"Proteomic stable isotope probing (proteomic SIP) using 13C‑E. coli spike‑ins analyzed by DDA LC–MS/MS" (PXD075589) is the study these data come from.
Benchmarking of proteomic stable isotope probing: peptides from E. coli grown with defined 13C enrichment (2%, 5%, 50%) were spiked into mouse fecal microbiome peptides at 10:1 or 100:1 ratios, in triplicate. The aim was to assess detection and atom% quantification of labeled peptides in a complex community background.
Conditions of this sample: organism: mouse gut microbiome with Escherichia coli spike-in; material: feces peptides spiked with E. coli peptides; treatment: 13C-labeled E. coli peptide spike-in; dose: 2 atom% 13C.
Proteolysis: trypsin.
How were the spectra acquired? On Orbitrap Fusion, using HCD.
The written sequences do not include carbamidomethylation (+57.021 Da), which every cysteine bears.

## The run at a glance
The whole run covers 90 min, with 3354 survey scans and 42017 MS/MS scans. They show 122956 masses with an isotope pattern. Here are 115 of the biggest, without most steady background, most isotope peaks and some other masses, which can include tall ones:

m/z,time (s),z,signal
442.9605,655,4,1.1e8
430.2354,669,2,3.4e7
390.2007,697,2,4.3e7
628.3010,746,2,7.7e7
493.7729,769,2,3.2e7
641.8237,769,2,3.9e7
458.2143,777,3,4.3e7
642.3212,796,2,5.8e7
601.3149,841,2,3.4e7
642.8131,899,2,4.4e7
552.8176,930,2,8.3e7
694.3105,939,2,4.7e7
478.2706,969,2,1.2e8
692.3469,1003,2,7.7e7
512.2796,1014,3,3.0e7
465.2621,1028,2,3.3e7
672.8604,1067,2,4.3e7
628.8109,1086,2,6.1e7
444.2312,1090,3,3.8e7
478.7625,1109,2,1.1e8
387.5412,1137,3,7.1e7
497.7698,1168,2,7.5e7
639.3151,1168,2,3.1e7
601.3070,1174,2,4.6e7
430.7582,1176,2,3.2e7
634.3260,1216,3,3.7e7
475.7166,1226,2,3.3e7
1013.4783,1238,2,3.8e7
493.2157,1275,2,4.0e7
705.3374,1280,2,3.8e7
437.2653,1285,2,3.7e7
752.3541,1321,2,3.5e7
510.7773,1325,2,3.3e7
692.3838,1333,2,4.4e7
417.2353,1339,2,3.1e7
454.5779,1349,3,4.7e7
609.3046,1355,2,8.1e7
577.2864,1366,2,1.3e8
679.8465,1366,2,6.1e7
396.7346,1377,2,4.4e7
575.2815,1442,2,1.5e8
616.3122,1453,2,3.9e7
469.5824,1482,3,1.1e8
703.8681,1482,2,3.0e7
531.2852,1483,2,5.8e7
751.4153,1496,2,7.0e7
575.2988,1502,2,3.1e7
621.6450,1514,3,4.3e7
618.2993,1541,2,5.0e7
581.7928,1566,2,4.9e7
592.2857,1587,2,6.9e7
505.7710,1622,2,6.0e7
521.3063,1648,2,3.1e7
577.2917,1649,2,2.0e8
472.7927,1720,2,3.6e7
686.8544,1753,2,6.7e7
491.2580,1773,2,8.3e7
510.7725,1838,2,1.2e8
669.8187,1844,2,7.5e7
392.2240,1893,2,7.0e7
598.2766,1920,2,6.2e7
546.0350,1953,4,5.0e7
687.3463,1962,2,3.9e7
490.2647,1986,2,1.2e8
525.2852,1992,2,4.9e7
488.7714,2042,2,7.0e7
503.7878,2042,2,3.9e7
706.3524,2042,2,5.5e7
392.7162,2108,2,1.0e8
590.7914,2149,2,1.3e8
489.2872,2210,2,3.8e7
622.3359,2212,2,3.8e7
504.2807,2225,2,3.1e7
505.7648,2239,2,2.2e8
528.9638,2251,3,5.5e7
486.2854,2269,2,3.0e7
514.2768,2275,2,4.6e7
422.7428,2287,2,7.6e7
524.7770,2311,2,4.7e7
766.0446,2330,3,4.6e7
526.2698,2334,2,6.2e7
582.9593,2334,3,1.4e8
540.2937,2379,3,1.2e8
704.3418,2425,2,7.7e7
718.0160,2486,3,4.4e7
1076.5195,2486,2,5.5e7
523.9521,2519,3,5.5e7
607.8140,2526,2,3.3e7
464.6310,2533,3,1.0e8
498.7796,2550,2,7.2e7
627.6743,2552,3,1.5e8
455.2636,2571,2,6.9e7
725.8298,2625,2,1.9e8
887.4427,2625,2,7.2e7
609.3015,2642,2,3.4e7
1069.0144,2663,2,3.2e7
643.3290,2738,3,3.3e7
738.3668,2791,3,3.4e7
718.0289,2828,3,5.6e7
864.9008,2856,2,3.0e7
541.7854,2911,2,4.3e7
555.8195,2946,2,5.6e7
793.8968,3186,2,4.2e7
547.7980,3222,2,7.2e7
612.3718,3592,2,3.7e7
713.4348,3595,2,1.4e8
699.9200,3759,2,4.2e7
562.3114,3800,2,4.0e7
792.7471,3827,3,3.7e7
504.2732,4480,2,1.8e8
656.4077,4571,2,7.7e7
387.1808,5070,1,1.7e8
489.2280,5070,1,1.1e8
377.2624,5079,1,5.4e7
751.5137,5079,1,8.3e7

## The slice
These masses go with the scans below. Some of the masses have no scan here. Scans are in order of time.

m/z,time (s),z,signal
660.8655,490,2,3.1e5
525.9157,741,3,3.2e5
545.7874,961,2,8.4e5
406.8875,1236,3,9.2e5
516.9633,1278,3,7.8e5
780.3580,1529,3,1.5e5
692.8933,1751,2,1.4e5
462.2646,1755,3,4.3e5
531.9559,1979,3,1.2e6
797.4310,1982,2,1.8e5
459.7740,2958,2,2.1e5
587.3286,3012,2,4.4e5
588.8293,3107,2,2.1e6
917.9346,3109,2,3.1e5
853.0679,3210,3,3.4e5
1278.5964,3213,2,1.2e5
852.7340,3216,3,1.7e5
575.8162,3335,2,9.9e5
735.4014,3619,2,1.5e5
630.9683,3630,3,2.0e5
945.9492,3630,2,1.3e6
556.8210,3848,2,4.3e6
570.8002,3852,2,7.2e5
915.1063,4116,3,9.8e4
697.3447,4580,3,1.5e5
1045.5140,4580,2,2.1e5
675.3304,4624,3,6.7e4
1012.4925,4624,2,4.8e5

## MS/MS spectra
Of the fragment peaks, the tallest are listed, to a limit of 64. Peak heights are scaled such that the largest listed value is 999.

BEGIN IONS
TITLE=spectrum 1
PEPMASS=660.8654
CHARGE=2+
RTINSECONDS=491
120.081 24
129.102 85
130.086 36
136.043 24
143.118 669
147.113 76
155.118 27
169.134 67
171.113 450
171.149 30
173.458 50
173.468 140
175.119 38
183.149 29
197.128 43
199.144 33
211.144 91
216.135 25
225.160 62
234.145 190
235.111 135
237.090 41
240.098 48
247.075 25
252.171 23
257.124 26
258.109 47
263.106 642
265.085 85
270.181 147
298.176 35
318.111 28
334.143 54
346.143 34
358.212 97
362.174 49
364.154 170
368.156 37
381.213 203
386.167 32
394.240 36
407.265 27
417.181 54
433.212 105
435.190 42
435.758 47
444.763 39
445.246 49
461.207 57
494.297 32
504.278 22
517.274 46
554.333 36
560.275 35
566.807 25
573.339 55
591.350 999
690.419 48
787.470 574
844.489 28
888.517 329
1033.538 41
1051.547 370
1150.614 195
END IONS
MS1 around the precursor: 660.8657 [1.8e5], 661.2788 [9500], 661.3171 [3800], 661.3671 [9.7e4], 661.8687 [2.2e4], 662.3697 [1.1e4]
Putative peptide: SVVM(+15.99)TPVPLFSK, 99%
Matched peaks: 147.113 [y1] | 234.145 [y2] | 381.213 [y3] | 494.297 [y4] | 591.350 [y5] | 690.419 [y6] | 787.470 [y7] | 394.240 [y7²⁺] | 888.517 [y8] | 444.763 [y8²⁺] | 433.212 [b4] | 129.102 [y1-H2O] | 130.086 [y1-NH3] | 216.135 [y2-H2O] | 573.339 [y5-H2O] | 435.758 [y8-H2O²⁺] | 298.176 [int. TPV] | 346.143 [int. M(+15.99)TP] | 358.212 [int. PLF] | 407.265 [int. PVPL] | 445.246 [int. PLFS] | 554.333 [int. PVPLF] | 120.081 [Imm-F]

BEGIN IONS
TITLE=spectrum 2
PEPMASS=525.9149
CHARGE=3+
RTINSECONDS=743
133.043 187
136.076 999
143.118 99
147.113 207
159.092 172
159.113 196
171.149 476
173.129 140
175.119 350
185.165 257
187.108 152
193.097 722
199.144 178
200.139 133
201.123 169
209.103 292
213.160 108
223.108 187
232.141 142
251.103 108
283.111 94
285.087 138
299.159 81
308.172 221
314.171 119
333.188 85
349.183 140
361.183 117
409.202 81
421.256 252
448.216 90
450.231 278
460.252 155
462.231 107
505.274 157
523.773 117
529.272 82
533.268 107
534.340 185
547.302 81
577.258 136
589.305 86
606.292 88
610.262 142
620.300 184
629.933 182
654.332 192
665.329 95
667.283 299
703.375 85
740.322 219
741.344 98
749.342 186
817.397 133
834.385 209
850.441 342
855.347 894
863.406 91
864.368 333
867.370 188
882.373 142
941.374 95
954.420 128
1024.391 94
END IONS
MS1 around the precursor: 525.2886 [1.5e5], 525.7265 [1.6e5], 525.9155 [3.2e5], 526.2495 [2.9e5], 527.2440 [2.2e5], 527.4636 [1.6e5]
Putative peptide: AHVLICGGTGCTSSR, 99%
Matched peaks: 175.119 [y1] | 349.183 [y3] | 450.231 [y4] | 610.262 [y5] | 667.283 [y6] | 882.373 [y9] | 209.103 [b2] | 308.172 [b3] | 421.256 [b4] | 534.340 [b5] | 864.368 [y9-H2O] | 1024.391 [y10-H2O] | 133.043 [Imm-C(cam)]

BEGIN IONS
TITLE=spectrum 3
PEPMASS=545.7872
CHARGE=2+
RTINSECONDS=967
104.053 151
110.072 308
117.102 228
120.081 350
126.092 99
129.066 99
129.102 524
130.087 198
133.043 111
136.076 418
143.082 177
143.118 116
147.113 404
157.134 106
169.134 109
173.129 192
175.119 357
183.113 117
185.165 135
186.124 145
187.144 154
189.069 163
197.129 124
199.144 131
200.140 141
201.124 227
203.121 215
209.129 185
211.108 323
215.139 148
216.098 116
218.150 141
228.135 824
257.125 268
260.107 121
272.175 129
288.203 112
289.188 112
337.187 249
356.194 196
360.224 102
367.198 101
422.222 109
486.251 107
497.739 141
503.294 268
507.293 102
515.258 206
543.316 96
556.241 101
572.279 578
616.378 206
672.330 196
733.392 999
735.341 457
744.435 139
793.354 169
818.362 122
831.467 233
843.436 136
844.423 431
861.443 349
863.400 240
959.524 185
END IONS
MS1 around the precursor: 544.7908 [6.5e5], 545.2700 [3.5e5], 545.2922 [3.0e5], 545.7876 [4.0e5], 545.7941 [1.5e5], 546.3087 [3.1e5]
Putative peptide: MGASQITVQR, 90%
Matched peaks: 175.119 [y1] | 503.294 [y4] | 616.378 [y5] | 744.435 [y6] | 831.467 [y7] | 959.524 [y9] | 189.069 [b2] | 260.107 [b3] | 104.053 [Imm-M]

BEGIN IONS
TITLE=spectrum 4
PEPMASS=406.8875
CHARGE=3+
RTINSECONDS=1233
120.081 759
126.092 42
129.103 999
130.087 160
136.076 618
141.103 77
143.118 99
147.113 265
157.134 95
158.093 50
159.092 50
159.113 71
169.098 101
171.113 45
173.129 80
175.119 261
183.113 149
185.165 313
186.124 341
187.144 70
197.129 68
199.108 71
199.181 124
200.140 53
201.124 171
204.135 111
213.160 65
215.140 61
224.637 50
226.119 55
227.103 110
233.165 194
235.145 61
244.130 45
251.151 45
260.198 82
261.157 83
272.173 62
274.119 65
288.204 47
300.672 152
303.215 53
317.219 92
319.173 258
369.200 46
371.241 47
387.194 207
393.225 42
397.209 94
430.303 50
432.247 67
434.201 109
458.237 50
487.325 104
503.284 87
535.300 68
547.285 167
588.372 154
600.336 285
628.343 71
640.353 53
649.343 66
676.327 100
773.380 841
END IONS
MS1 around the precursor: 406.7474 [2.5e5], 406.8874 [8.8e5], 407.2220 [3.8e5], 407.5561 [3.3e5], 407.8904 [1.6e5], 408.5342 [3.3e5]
Putative peptide: LFGKPEIDGSR, 99%
Matched peaks: 175.119 [y1] | 319.173 [y3] | 434.201 [y4] | 547.285 [y5] | 676.327 [y6] | 773.380 [y7] | 387.194 [y7²⁺] | 261.157 [b2] | 158.093 [y1-NH3] | 233.165 [a2] | 120.081 [Imm-F]

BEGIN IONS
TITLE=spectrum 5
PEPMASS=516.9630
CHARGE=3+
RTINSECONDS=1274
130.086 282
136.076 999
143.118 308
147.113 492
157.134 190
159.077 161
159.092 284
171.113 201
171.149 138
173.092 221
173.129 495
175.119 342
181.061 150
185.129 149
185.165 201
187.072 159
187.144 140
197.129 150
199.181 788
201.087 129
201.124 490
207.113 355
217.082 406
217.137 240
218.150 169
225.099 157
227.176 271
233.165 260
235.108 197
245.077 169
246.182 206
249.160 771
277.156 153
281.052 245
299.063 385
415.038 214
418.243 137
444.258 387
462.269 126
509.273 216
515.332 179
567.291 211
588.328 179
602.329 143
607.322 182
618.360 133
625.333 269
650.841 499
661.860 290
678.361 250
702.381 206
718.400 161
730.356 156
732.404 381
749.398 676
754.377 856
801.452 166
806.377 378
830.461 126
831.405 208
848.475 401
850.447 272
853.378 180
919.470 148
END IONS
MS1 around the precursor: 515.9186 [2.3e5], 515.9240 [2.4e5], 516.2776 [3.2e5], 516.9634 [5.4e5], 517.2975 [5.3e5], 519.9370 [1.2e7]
Putative peptide: ILHSHISDTSVIVK, 80%
Matched peaks: 147.113 [y1] | 246.182 [y2] | 848.475 [y8] | 661.860 [y12²⁺] | 718.400 [y13²⁺] | 227.176 [b2] | 588.328 [b5] | 130.086 [y1-NH3] | 830.461 [y8-H2O] | 199.181 [a2]

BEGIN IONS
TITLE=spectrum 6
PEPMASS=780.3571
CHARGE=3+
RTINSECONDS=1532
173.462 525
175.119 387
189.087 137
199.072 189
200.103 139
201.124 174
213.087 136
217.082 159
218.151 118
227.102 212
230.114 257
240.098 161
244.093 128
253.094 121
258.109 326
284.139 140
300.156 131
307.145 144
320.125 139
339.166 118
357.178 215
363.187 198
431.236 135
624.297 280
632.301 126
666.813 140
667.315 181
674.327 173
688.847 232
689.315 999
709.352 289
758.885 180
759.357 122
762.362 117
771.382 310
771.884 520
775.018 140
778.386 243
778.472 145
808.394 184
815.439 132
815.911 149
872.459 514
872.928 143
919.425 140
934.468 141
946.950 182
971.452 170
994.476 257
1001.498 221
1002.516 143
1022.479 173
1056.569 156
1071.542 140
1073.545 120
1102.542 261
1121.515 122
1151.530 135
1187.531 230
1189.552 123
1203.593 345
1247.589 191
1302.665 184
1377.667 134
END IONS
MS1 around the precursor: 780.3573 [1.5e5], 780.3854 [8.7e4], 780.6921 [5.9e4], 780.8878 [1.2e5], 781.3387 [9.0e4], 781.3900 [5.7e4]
Putative peptide: FGDQM(+15.99)NNVAVTDGDKVEAEQR, 90%
Matched peaks: 175.119 [y1] | 632.301 [y5] | 1247.589 [y11] | 624.297 [y11²⁺] | 709.352 [y13²⁺] | 758.885 [y14²⁺] | 815.911 [y15²⁺] | 872.928 [y16²⁺] | 320.125 [b3]

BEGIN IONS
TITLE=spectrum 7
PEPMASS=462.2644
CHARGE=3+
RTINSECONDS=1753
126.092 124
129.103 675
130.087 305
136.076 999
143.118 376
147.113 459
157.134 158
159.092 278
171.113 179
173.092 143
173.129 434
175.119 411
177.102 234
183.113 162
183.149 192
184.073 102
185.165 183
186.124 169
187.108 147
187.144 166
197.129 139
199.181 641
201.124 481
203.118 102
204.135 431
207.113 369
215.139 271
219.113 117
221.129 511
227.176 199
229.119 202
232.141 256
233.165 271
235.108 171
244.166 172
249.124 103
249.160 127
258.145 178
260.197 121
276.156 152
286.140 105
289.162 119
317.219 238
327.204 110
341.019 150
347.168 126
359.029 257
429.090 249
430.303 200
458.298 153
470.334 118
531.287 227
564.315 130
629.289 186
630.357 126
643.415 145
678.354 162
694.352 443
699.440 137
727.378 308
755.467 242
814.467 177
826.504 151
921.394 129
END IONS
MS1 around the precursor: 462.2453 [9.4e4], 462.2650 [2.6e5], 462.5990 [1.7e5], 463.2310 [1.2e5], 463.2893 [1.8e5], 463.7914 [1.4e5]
Putative peptide: VDKDGNINVLIGK, 90%
Matched peaks: 147.113 [y1] | 204.135 [y2] | 317.219 [y3] | 430.303 [y4] | 643.415 [y6] | 629.289 [b6] | 129.103 [y1-H2O] | 130.087 [y1-NH3] | 186.124 [y2-H2O] | 249.124 [b5-H2O²⁺] | 187.108 [a2]

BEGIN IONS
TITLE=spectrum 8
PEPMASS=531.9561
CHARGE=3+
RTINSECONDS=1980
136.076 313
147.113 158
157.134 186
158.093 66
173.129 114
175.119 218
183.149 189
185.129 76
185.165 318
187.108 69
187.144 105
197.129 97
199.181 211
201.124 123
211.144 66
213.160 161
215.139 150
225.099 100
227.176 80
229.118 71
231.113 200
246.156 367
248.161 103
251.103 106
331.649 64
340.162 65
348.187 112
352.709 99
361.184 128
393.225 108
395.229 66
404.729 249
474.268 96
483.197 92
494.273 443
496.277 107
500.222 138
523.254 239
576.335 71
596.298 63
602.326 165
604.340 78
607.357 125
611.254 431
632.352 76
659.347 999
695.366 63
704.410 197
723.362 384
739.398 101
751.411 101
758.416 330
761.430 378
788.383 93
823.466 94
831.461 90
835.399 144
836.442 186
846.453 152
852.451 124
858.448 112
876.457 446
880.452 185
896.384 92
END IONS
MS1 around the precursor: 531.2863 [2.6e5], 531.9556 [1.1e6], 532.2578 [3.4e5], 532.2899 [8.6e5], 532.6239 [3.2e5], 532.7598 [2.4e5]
Putative peptide: LVVHNCIVGGAIDAR, 99%
Matched peaks: 175.119 [y1] | 246.156 [y2] | 361.184 [y3] | 474.268 [y4] | 602.326 [y6] | 659.347 [y7] | 758.416 [y8] | 213.160 [b2] | 723.362 [b6] | 836.442 [b7] | 158.093 [y1-NH3] | 185.165 [a2] | 695.366 [a6]

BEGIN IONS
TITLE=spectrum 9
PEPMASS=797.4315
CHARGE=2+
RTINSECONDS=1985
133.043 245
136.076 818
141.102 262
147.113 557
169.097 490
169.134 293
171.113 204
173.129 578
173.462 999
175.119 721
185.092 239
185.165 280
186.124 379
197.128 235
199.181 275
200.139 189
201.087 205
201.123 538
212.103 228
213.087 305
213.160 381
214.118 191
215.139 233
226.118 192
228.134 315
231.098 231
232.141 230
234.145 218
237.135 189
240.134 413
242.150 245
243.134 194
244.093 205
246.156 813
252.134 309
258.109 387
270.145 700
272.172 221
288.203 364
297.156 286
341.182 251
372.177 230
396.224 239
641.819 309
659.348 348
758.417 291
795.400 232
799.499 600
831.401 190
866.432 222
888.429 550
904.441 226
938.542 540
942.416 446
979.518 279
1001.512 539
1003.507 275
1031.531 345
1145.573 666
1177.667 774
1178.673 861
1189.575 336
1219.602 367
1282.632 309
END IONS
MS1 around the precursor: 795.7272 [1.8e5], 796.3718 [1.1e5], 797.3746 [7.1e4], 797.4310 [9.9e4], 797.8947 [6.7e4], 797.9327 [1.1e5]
The same neutral mass as scan 8, at another charge and at about the same time. Shared peaks include scan 8's b2, y1, y2, y7 and y8.
Putative peptide: LVVHNCIVGGAIDAR, 99%
Matched peaks: 175.119 [y1] | 246.156 [y2] | 659.348 [y7] | 758.417 [y8] | 1031.531 [y10] | 1145.573 [y11] | 1282.632 [y12] | 641.819 [y12²⁺] | 213.160 [b2] | 185.165 [a2] | 133.043 [Imm-C(cam)]

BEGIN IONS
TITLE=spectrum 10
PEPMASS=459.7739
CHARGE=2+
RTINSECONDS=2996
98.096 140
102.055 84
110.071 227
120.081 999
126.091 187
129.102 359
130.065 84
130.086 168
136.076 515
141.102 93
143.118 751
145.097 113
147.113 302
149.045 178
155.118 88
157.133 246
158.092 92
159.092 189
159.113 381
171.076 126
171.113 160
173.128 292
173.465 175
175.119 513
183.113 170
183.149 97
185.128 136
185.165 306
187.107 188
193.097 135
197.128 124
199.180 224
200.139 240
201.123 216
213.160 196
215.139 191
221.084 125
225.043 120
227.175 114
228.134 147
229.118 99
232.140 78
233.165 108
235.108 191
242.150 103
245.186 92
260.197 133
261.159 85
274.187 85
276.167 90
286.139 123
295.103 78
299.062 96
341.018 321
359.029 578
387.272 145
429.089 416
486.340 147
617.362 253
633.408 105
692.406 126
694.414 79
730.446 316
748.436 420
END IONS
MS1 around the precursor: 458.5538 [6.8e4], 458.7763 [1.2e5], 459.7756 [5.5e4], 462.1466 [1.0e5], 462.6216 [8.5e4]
Putative peptide: GIDFVIVR, 99%
Matched peaks: 175.119 [y1] | 274.187 [y2] | 387.272 [y3] | 486.340 [y4] | 633.408 [y5] | 748.436 [y6] | 171.113 [b2] | 286.139 [b3] | 158.092 [y1-NH3] | 143.118 [a2] | 120.081 [Imm-F]

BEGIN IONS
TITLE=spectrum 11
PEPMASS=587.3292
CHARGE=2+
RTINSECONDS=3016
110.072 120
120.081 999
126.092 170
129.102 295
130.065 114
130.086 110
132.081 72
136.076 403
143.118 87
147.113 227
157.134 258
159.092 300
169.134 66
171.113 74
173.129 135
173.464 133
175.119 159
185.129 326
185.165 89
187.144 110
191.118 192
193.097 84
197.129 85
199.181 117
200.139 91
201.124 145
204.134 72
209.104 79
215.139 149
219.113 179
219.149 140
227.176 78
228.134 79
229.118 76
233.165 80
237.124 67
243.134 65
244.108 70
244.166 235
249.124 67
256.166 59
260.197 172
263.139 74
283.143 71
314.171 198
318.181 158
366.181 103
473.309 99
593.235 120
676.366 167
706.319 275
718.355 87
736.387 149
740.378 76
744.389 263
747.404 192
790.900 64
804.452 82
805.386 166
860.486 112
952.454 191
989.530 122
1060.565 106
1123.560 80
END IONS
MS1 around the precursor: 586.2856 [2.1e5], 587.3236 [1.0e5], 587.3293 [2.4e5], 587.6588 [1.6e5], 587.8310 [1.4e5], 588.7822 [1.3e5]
Putative peptide: IAELAGFEVPK, 98%
Matched peaks: 147.113 [y1] | 244.166 [y2] | 676.366 [y6] | 747.404 [y7] | 860.486 [y8] | 989.530 [y9] | 1060.565 [y10] | 185.129 [b2] | 314.171 [b3] | 129.102 [y1-H2O] | 130.086 [y1-NH3] | 157.134 [a2] | 120.081 [Imm-F]

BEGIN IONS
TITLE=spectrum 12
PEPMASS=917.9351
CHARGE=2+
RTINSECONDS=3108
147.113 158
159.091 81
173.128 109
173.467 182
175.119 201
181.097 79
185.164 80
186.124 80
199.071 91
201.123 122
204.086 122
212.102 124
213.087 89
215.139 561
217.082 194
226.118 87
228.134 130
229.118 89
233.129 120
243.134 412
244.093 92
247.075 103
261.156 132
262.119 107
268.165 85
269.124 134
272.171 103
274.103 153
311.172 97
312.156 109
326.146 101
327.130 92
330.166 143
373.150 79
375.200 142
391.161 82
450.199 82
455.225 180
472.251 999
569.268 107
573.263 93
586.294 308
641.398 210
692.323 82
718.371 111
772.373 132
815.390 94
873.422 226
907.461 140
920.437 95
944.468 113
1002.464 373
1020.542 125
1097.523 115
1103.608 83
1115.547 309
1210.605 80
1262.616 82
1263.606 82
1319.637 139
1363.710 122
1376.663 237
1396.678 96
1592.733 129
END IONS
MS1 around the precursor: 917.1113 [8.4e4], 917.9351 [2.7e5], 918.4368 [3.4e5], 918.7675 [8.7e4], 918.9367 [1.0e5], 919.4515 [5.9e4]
Putative peptide: IESEGGFIETWNPNNK, 99%
Matched peaks: 147.113 [y1] | 261.156 [y2] | 375.200 [y3] | 472.251 [y4] | 586.294 [y5] | 772.373 [y6] | 873.422 [y7] | 1002.464 [y8] | 1115.547 [y9] | 1262.616 [y10] | 1319.637 [y11] | 1376.663 [y12] | 1592.733 [y14] | 243.134 [b2] | 330.166 [b3] | 455.225 [y4-NH3] | 569.268 [y5-NH3] | 312.156 [b3-H2O] | 815.390 [b8-H2O] | 215.139 [a2] | 199.071 [int. ES-H2O] | 212.102 [int. NP] | 217.082 [int. ES] | 244.093 [int. EGG] | 262.119 [int. GGF] | 274.103 [int. SEG] | 326.146 [int. NPN] | 391.161 [int. EGGF] | 159.091 [Imm-W]

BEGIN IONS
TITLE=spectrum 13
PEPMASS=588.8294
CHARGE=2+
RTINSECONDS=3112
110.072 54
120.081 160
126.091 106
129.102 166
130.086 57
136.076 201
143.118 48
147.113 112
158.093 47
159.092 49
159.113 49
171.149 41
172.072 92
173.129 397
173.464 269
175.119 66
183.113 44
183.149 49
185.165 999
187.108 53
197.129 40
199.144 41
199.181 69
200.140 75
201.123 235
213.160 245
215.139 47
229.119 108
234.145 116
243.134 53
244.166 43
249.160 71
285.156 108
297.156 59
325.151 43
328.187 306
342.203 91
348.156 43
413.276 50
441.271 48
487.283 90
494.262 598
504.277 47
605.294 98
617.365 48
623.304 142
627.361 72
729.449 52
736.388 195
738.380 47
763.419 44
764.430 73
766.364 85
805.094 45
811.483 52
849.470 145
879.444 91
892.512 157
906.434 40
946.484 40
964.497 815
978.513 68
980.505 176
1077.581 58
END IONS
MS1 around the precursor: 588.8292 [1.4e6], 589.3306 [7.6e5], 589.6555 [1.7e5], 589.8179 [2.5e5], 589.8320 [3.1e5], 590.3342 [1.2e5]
Putative peptide: VIDLLEPYSK, 99%
Matched peaks: 147.113 [y1] | 234.145 [y2] | 494.262 [y4] | 623.304 [y5] | 736.388 [y6] | 849.470 [y7] | 964.497 [y8] | 1077.581 [y9] | 213.160 [b2] | 328.187 [b3] | 441.271 [b4] | 129.102 [y1-H2O] | 130.086 [y1-NH3] | 605.294 [y5-H2O] | 946.484 [y8-H2O] | 185.165 [a2] | 413.276 [a4] | 201.123 [int. ID-CO] | 215.139 [int. LE-CO] | 229.119 [int. ID] | 243.134 [int. LE] | 342.203 [int. IDL] | 348.156 [int. PYS] | 136.076 [Imm-Y]

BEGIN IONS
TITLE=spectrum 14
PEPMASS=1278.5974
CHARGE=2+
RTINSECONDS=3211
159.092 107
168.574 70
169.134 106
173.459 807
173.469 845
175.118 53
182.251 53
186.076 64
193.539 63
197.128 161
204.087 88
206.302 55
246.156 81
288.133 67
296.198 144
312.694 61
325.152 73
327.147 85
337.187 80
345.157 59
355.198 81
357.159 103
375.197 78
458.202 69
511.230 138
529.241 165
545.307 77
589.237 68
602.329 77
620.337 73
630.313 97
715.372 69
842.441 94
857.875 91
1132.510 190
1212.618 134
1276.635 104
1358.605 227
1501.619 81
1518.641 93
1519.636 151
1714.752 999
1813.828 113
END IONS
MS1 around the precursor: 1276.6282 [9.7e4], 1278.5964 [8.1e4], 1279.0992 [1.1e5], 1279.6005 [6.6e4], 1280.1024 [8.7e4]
Putative peptide: TTWSAPVVPVCPEPTNCDAVEAR, 90%
Matched peaks: 175.118 [y1] | 246.156 [y2] | 375.197 [y3] | 545.307 [y5] | 1132.510 [y10] | 1358.605 [y12] | 1518.641 [y13] | 1714.752 [y15] | 857.875 [y15²⁺] | 1813.828 [y16] | 842.441 [b8] | 1501.619 [y13-NH3] | 458.202 [b4-H2O] | 529.241 [b5-H2O] | 296.198 [int. PVV] | 327.147 [int. WSA-H2O] | 345.157 [int. WSA] | 355.198 [int. SAPV] | 357.159 [int. PVC] | 159.092 [Imm-W] | 1519.636 [y13+i]

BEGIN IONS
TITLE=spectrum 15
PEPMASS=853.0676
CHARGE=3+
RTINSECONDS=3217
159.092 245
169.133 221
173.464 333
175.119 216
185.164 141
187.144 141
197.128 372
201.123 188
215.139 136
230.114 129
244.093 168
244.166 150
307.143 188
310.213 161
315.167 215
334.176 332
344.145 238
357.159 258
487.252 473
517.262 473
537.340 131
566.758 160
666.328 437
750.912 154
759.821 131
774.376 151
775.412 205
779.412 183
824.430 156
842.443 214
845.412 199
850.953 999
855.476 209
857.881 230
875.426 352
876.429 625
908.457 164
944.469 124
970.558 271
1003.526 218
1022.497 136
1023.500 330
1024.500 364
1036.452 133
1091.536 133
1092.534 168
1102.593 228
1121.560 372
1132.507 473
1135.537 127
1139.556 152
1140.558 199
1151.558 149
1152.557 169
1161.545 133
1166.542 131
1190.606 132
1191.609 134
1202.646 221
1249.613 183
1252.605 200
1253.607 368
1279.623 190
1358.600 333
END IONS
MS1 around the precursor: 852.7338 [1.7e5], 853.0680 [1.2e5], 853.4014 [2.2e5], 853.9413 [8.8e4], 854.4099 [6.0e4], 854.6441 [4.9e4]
Putative peptide: TTWSAPVVPVCPEPTNCDAVEAR with an M+1 precursor, 60%
Matched peaks: 175.119 [y1] | 1132.507 [y10] | 566.758 [y10²⁺] | 1358.600 [y12] | 759.821 [y13²⁺] | 857.881 [y15²⁺] | 842.443 [b8] | 824.430 [b8-H2O] | 159.092 [Imm-W]

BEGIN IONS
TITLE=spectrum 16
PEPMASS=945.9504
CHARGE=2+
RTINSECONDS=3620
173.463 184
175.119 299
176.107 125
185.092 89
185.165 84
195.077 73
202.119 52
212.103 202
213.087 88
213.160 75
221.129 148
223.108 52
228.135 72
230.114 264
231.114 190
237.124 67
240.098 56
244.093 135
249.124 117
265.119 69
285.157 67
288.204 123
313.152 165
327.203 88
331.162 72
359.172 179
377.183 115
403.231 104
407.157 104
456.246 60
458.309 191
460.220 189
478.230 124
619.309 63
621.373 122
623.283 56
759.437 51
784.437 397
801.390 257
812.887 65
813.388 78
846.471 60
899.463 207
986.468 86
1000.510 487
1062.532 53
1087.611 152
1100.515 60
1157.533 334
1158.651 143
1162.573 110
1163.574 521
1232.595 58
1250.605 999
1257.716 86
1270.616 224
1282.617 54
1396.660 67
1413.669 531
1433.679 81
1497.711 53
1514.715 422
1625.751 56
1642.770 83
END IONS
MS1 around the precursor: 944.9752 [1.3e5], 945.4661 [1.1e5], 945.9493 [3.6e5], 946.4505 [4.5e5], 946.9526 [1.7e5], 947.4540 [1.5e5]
Putative peptide: FTQTYSYTDYYGIIR, 99%
Matched peaks: 175.119 [y1] | 288.204 [y2] | 458.309 [y4] | 621.373 [y5] | 784.437 [y6] | 899.463 [y7] | 1000.510 [y8] | 1163.574 [y9] | 1250.605 [y10] | 1413.669 [y11] | 1514.715 [y12] | 1642.770 [y13] | 249.124 [b2] | 377.183 [b3] | 478.230 [b4] | 1232.595 [y10-H2O] | 1625.751 [y13-NH3] | 812.887 [y13-H2O²⁺] | 231.114 [b2-H2O] | 359.172 [b3-H2O] | 460.220 [b4-H2O] | 623.283 [b5-H2O] | 221.129 [a2] | 202.119 [int. TQ-CO] | 212.103 [int. TQ-H2O] | 230.114 [int. TQ] | 237.124 [int. TY-CO] | 265.119 [int. TY] | 313.152 [int. TQT-H2O] | 331.162 [int. TQT] | 813.388 [y13-H2O²⁺+i]

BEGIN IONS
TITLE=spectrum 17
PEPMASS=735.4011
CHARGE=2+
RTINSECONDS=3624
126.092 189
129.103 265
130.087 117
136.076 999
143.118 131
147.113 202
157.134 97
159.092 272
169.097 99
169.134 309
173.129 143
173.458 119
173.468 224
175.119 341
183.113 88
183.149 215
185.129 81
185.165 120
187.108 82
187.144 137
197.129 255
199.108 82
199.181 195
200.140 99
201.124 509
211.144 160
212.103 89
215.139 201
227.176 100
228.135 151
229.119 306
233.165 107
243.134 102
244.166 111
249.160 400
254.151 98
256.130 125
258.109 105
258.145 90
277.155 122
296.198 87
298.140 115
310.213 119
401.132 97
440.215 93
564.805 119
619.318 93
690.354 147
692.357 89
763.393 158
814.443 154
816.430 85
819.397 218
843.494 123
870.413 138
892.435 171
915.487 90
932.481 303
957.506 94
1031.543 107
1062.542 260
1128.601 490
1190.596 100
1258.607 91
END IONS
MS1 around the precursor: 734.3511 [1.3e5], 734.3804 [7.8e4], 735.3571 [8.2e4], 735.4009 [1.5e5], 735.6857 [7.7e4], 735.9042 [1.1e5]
Putative peptide: DILPVLEATAQSGR, 99%
Matched peaks: 175.119 [y1] | 619.318 [y6] | 690.354 [y7] | 819.397 [y8] | 932.481 [y9] | 1031.543 [y10] | 1128.601 [y11] | 564.805 [y11²⁺] | 229.119 [b2] | 201.124 [a2] | 310.213 [int. LPV]
Likely also present: LYQGLEAFCPLR/2 at m/z 733.88, with 277.155 [b2] | 692.357 [y5] | 763.393 [y6] | 892.435 [y7] | 1062.542 [y9] | 1190.596 [y10]

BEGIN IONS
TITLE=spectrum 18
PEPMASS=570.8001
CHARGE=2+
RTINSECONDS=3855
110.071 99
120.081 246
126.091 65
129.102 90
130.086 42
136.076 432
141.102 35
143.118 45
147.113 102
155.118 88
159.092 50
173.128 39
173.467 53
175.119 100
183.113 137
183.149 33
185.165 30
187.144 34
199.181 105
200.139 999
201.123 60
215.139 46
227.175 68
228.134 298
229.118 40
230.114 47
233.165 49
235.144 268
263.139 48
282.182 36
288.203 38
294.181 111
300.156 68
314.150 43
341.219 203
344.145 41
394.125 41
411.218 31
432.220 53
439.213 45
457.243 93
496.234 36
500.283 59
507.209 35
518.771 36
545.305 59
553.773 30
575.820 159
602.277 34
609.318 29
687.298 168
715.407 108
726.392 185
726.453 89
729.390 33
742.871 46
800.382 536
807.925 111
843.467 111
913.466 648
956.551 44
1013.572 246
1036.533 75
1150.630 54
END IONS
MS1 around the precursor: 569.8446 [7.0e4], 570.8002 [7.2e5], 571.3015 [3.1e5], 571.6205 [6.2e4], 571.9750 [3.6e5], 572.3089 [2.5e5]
Putative peptide: NLLLDDYFK, 90%
Matched peaks: 147.113 [y1] | 294.181 [y2] | 457.243 [y3] | 687.298 [y5] | 800.382 [y6] | 913.466 [y7] | 228.134 [b2] | 341.219 [b3] | 129.102 [y1-H2O] | 130.086 [y1-NH3] | 200.139 [a2] | 199.181 [int. LL-CO] | 201.123 [int. LD-CO] | 227.175 [int. LL] | 229.118 [int. LD] | 344.145 [int. LDD] | 394.125 [int. DDY] | 507.209 [int. LDDY] | 120.081 [Imm-F] | 136.076 [Imm-Y]

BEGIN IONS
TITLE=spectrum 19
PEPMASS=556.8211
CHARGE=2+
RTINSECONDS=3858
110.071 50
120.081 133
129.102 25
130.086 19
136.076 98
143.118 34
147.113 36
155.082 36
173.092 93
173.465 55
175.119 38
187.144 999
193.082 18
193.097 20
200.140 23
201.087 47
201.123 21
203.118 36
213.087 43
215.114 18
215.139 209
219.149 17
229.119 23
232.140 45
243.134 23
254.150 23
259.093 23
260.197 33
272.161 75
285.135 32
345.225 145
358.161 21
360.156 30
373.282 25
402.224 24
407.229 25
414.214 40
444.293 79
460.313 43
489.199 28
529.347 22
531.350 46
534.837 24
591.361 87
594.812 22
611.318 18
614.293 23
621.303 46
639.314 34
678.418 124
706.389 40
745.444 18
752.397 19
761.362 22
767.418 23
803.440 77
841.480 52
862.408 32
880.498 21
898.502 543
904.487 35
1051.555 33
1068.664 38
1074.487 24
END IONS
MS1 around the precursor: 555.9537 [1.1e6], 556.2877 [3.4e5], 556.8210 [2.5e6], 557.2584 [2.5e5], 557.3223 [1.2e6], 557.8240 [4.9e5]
Putative peptide: TLGYFASLIK, 99%
Matched peaks: 147.113 [y1] | 260.197 [y2] | 373.282 [y3] | 460.313 [y4] | 531.350 [y5] | 678.418 [y6] | 841.480 [y7] | 898.502 [y8] | 215.139 [b2] | 272.161 [b3] | 129.102 [y1-H2O] | 130.086 [y1-NH3] | 880.498 [y8-H2O] | 254.150 [b3-H2O] | 187.144 [a2] | 201.123 [int. SL] | 120.081 [Imm-F] | 136.076 [Imm-Y]

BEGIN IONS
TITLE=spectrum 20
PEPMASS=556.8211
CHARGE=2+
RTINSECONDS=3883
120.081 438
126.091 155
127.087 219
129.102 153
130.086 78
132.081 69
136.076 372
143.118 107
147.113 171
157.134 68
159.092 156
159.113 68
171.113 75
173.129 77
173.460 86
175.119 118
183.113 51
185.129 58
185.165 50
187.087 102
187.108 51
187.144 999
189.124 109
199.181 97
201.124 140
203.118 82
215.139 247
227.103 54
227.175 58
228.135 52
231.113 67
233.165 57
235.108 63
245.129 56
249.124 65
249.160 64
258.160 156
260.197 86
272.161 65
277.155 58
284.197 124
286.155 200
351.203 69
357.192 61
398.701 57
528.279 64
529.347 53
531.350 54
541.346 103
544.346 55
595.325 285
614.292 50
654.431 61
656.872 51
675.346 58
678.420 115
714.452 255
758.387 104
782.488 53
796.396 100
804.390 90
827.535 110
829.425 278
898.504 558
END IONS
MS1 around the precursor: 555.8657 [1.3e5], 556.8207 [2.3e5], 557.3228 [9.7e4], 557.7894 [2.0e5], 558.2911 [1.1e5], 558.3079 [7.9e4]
The same precursor as scan 19 and at about the same time. Shared peaks include that scan's b2, b3, y1, y2, y5, y6 and y8.
Putative peptide: TLGYFASLIK, 99%
Matched peaks: 147.113 [y1] | 260.197 [y2] | 531.350 [y5] | 678.420 [y6] | 898.504 [y8] | 215.139 [b2] | 272.161 [b3] | 129.102 [y1-H2O] | 130.086 [y1-NH3] | 187.144 [a2] | 120.081 [Imm-F] | 136.076 [Imm-Y]

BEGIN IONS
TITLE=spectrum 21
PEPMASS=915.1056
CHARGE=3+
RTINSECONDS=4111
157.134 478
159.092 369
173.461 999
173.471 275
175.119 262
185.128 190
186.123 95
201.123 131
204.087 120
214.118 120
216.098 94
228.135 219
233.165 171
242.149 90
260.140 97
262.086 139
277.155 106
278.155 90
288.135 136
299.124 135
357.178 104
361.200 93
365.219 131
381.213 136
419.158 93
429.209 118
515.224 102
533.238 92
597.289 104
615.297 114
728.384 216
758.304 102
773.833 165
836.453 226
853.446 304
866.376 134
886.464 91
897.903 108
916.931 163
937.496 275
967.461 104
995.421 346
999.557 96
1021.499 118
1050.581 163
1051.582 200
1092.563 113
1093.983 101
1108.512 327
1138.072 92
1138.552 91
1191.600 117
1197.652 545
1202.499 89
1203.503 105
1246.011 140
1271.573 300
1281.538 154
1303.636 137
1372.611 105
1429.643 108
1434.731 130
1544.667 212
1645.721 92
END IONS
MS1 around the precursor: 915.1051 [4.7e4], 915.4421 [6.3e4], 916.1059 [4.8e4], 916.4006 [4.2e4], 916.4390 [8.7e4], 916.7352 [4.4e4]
Putative peptide: NSNQADQTCVSQNVFLTGDLYQIK, 90%
Matched peaks: 836.453 [y7] | 937.496 [y8] | 1050.581 [y9] | 1197.652 [y10] | 515.224 [b5] | 758.304 [b7] | 381.213 [y6-H2O²⁺] | 288.135 [a3] | 1051.582 [y9+i]

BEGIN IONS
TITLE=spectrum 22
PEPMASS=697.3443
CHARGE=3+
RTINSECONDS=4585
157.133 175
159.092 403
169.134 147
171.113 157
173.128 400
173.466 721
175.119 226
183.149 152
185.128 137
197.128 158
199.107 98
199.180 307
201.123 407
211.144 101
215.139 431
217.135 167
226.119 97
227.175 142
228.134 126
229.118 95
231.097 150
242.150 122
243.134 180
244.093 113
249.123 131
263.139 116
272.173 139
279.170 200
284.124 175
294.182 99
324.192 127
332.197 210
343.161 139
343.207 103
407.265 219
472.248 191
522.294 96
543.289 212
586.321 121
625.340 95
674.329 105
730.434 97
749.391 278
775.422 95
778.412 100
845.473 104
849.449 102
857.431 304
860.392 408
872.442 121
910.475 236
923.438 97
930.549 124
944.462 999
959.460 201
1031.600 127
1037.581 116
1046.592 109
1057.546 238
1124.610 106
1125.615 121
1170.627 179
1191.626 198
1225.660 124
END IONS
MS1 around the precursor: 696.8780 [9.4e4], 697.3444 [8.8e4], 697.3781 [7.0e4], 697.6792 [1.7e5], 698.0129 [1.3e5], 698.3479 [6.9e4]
Putative peptide: AIFMPNGTWIVGEMAEAPR, 99%
Matched peaks: 175.119 [y1] | 272.173 [y2] | 343.207 [y3] | 472.248 [y4] | 543.289 [y5] | 860.392 [y8] | 959.460 [y9] | 185.128 [b2] | 332.197 [b3] | 674.329 [b6] | 263.139 [y5-H2O²⁺] | 157.133 [a2] | 159.092 [Imm-W]

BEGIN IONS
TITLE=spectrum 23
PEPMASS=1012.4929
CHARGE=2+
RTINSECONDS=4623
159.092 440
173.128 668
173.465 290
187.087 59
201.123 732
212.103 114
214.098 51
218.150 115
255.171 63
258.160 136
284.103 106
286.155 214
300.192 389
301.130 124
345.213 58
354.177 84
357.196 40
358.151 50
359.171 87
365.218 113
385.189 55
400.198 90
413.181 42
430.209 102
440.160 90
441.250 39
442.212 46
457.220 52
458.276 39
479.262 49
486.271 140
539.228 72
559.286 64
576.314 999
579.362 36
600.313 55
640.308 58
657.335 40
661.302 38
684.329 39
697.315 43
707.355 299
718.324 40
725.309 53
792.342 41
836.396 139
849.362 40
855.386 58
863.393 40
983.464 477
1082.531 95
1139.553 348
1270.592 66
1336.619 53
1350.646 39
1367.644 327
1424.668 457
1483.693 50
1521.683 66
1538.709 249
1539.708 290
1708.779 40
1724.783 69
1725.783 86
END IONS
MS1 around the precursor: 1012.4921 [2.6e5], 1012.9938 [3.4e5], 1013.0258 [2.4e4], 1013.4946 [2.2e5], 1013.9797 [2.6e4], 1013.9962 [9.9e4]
Putative peptide: TVVWNGPMGVFEMPNFAK, 99%
Matched peaks: 218.150 [y2] | 365.218 [y3] | 479.262 [y4] | 576.314 [y5] | 707.355 [y6] | 836.396 [y7] | 983.464 [y8] | 1082.531 [y9] | 1139.553 [y10] | 1270.592 [y11] | 1367.644 [y12] | 684.329 [y12²⁺] | 1424.668 [y13] | 1538.709 [y14] | 1724.783 [y15] | 201.123 [b2] | 300.192 [b3] | 486.271 [b4] | 600.313 [b5] | 657.335 [b6] | 559.286 [y5-NH3] | 1521.683 [y14-NH3] | 640.308 [b6-NH3] | 173.128 [a2] | 458.276 [a4] | 212.103 [int. PN] | 258.160 [int. VW-CO] | 286.155 [int. VW] | 301.130 [int. WN] | 358.151 [int. WNG] | 359.171 [int. PNF] | 385.189 [int. PMGV] | 400.198 [int. VWN] | 430.209 [int. PNFA] | 457.220 [int. VWNG] | 661.302 [int. PMGVFE] | 159.092 [Imm-W] | 1539.708 [y14+i] | 1725.783 [y15+i]

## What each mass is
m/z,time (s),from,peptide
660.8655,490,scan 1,SVVM(+15.99)TPVPLFSK
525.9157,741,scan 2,AHVLICGGTGCTSSR
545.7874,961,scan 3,MGASQITVQR
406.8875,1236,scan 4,LFGKPEIDGSR
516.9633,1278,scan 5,ILHSHISDTSVIVK (uncertain)
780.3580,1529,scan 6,FGDQM(+15.99)NNVAVTDGDKVEAEQR
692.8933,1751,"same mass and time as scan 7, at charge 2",VDKDGNINVLIGK
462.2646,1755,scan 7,VDKDGNINVLIGK
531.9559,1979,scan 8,LVVHNCIVGGAIDAR
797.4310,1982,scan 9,LVVHNCIVGGAIDAR
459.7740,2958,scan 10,GIDFVIVR
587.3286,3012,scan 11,IAELAGFEVPK
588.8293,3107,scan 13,VIDLLEPYSK
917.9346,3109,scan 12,IESEGGFIETWNPNNK
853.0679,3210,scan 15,TTWSAPVVPVCPEPTNCDAVEAR with an M+1 precursor (uncertain)
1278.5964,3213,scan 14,TTWSAPVVPVCPEPTNCDAVEAR
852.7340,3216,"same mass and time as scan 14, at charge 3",TTWSAPVVPVCPEPTNCDAVEAR
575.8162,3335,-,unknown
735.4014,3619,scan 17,DILPVLEATAQSGR
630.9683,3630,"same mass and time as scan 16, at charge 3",FTQTYSYTDYYGIIR
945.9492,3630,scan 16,FTQTYSYTDYYGIIR
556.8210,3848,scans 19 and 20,TLGYFASLIK
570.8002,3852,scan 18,NLLLDDYFK
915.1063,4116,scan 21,NSNQADQTCVSQNVFLTGDLYQIK
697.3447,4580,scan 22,AIFMPNGTWIVGEMAEAPR
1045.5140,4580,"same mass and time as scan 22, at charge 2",AIFMPNGTWIVGEMAEAPR
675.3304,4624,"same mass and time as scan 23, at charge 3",TVVWNGPMGVFEMPNFAK
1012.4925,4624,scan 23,TVVWNGPMGVFEMPNFAK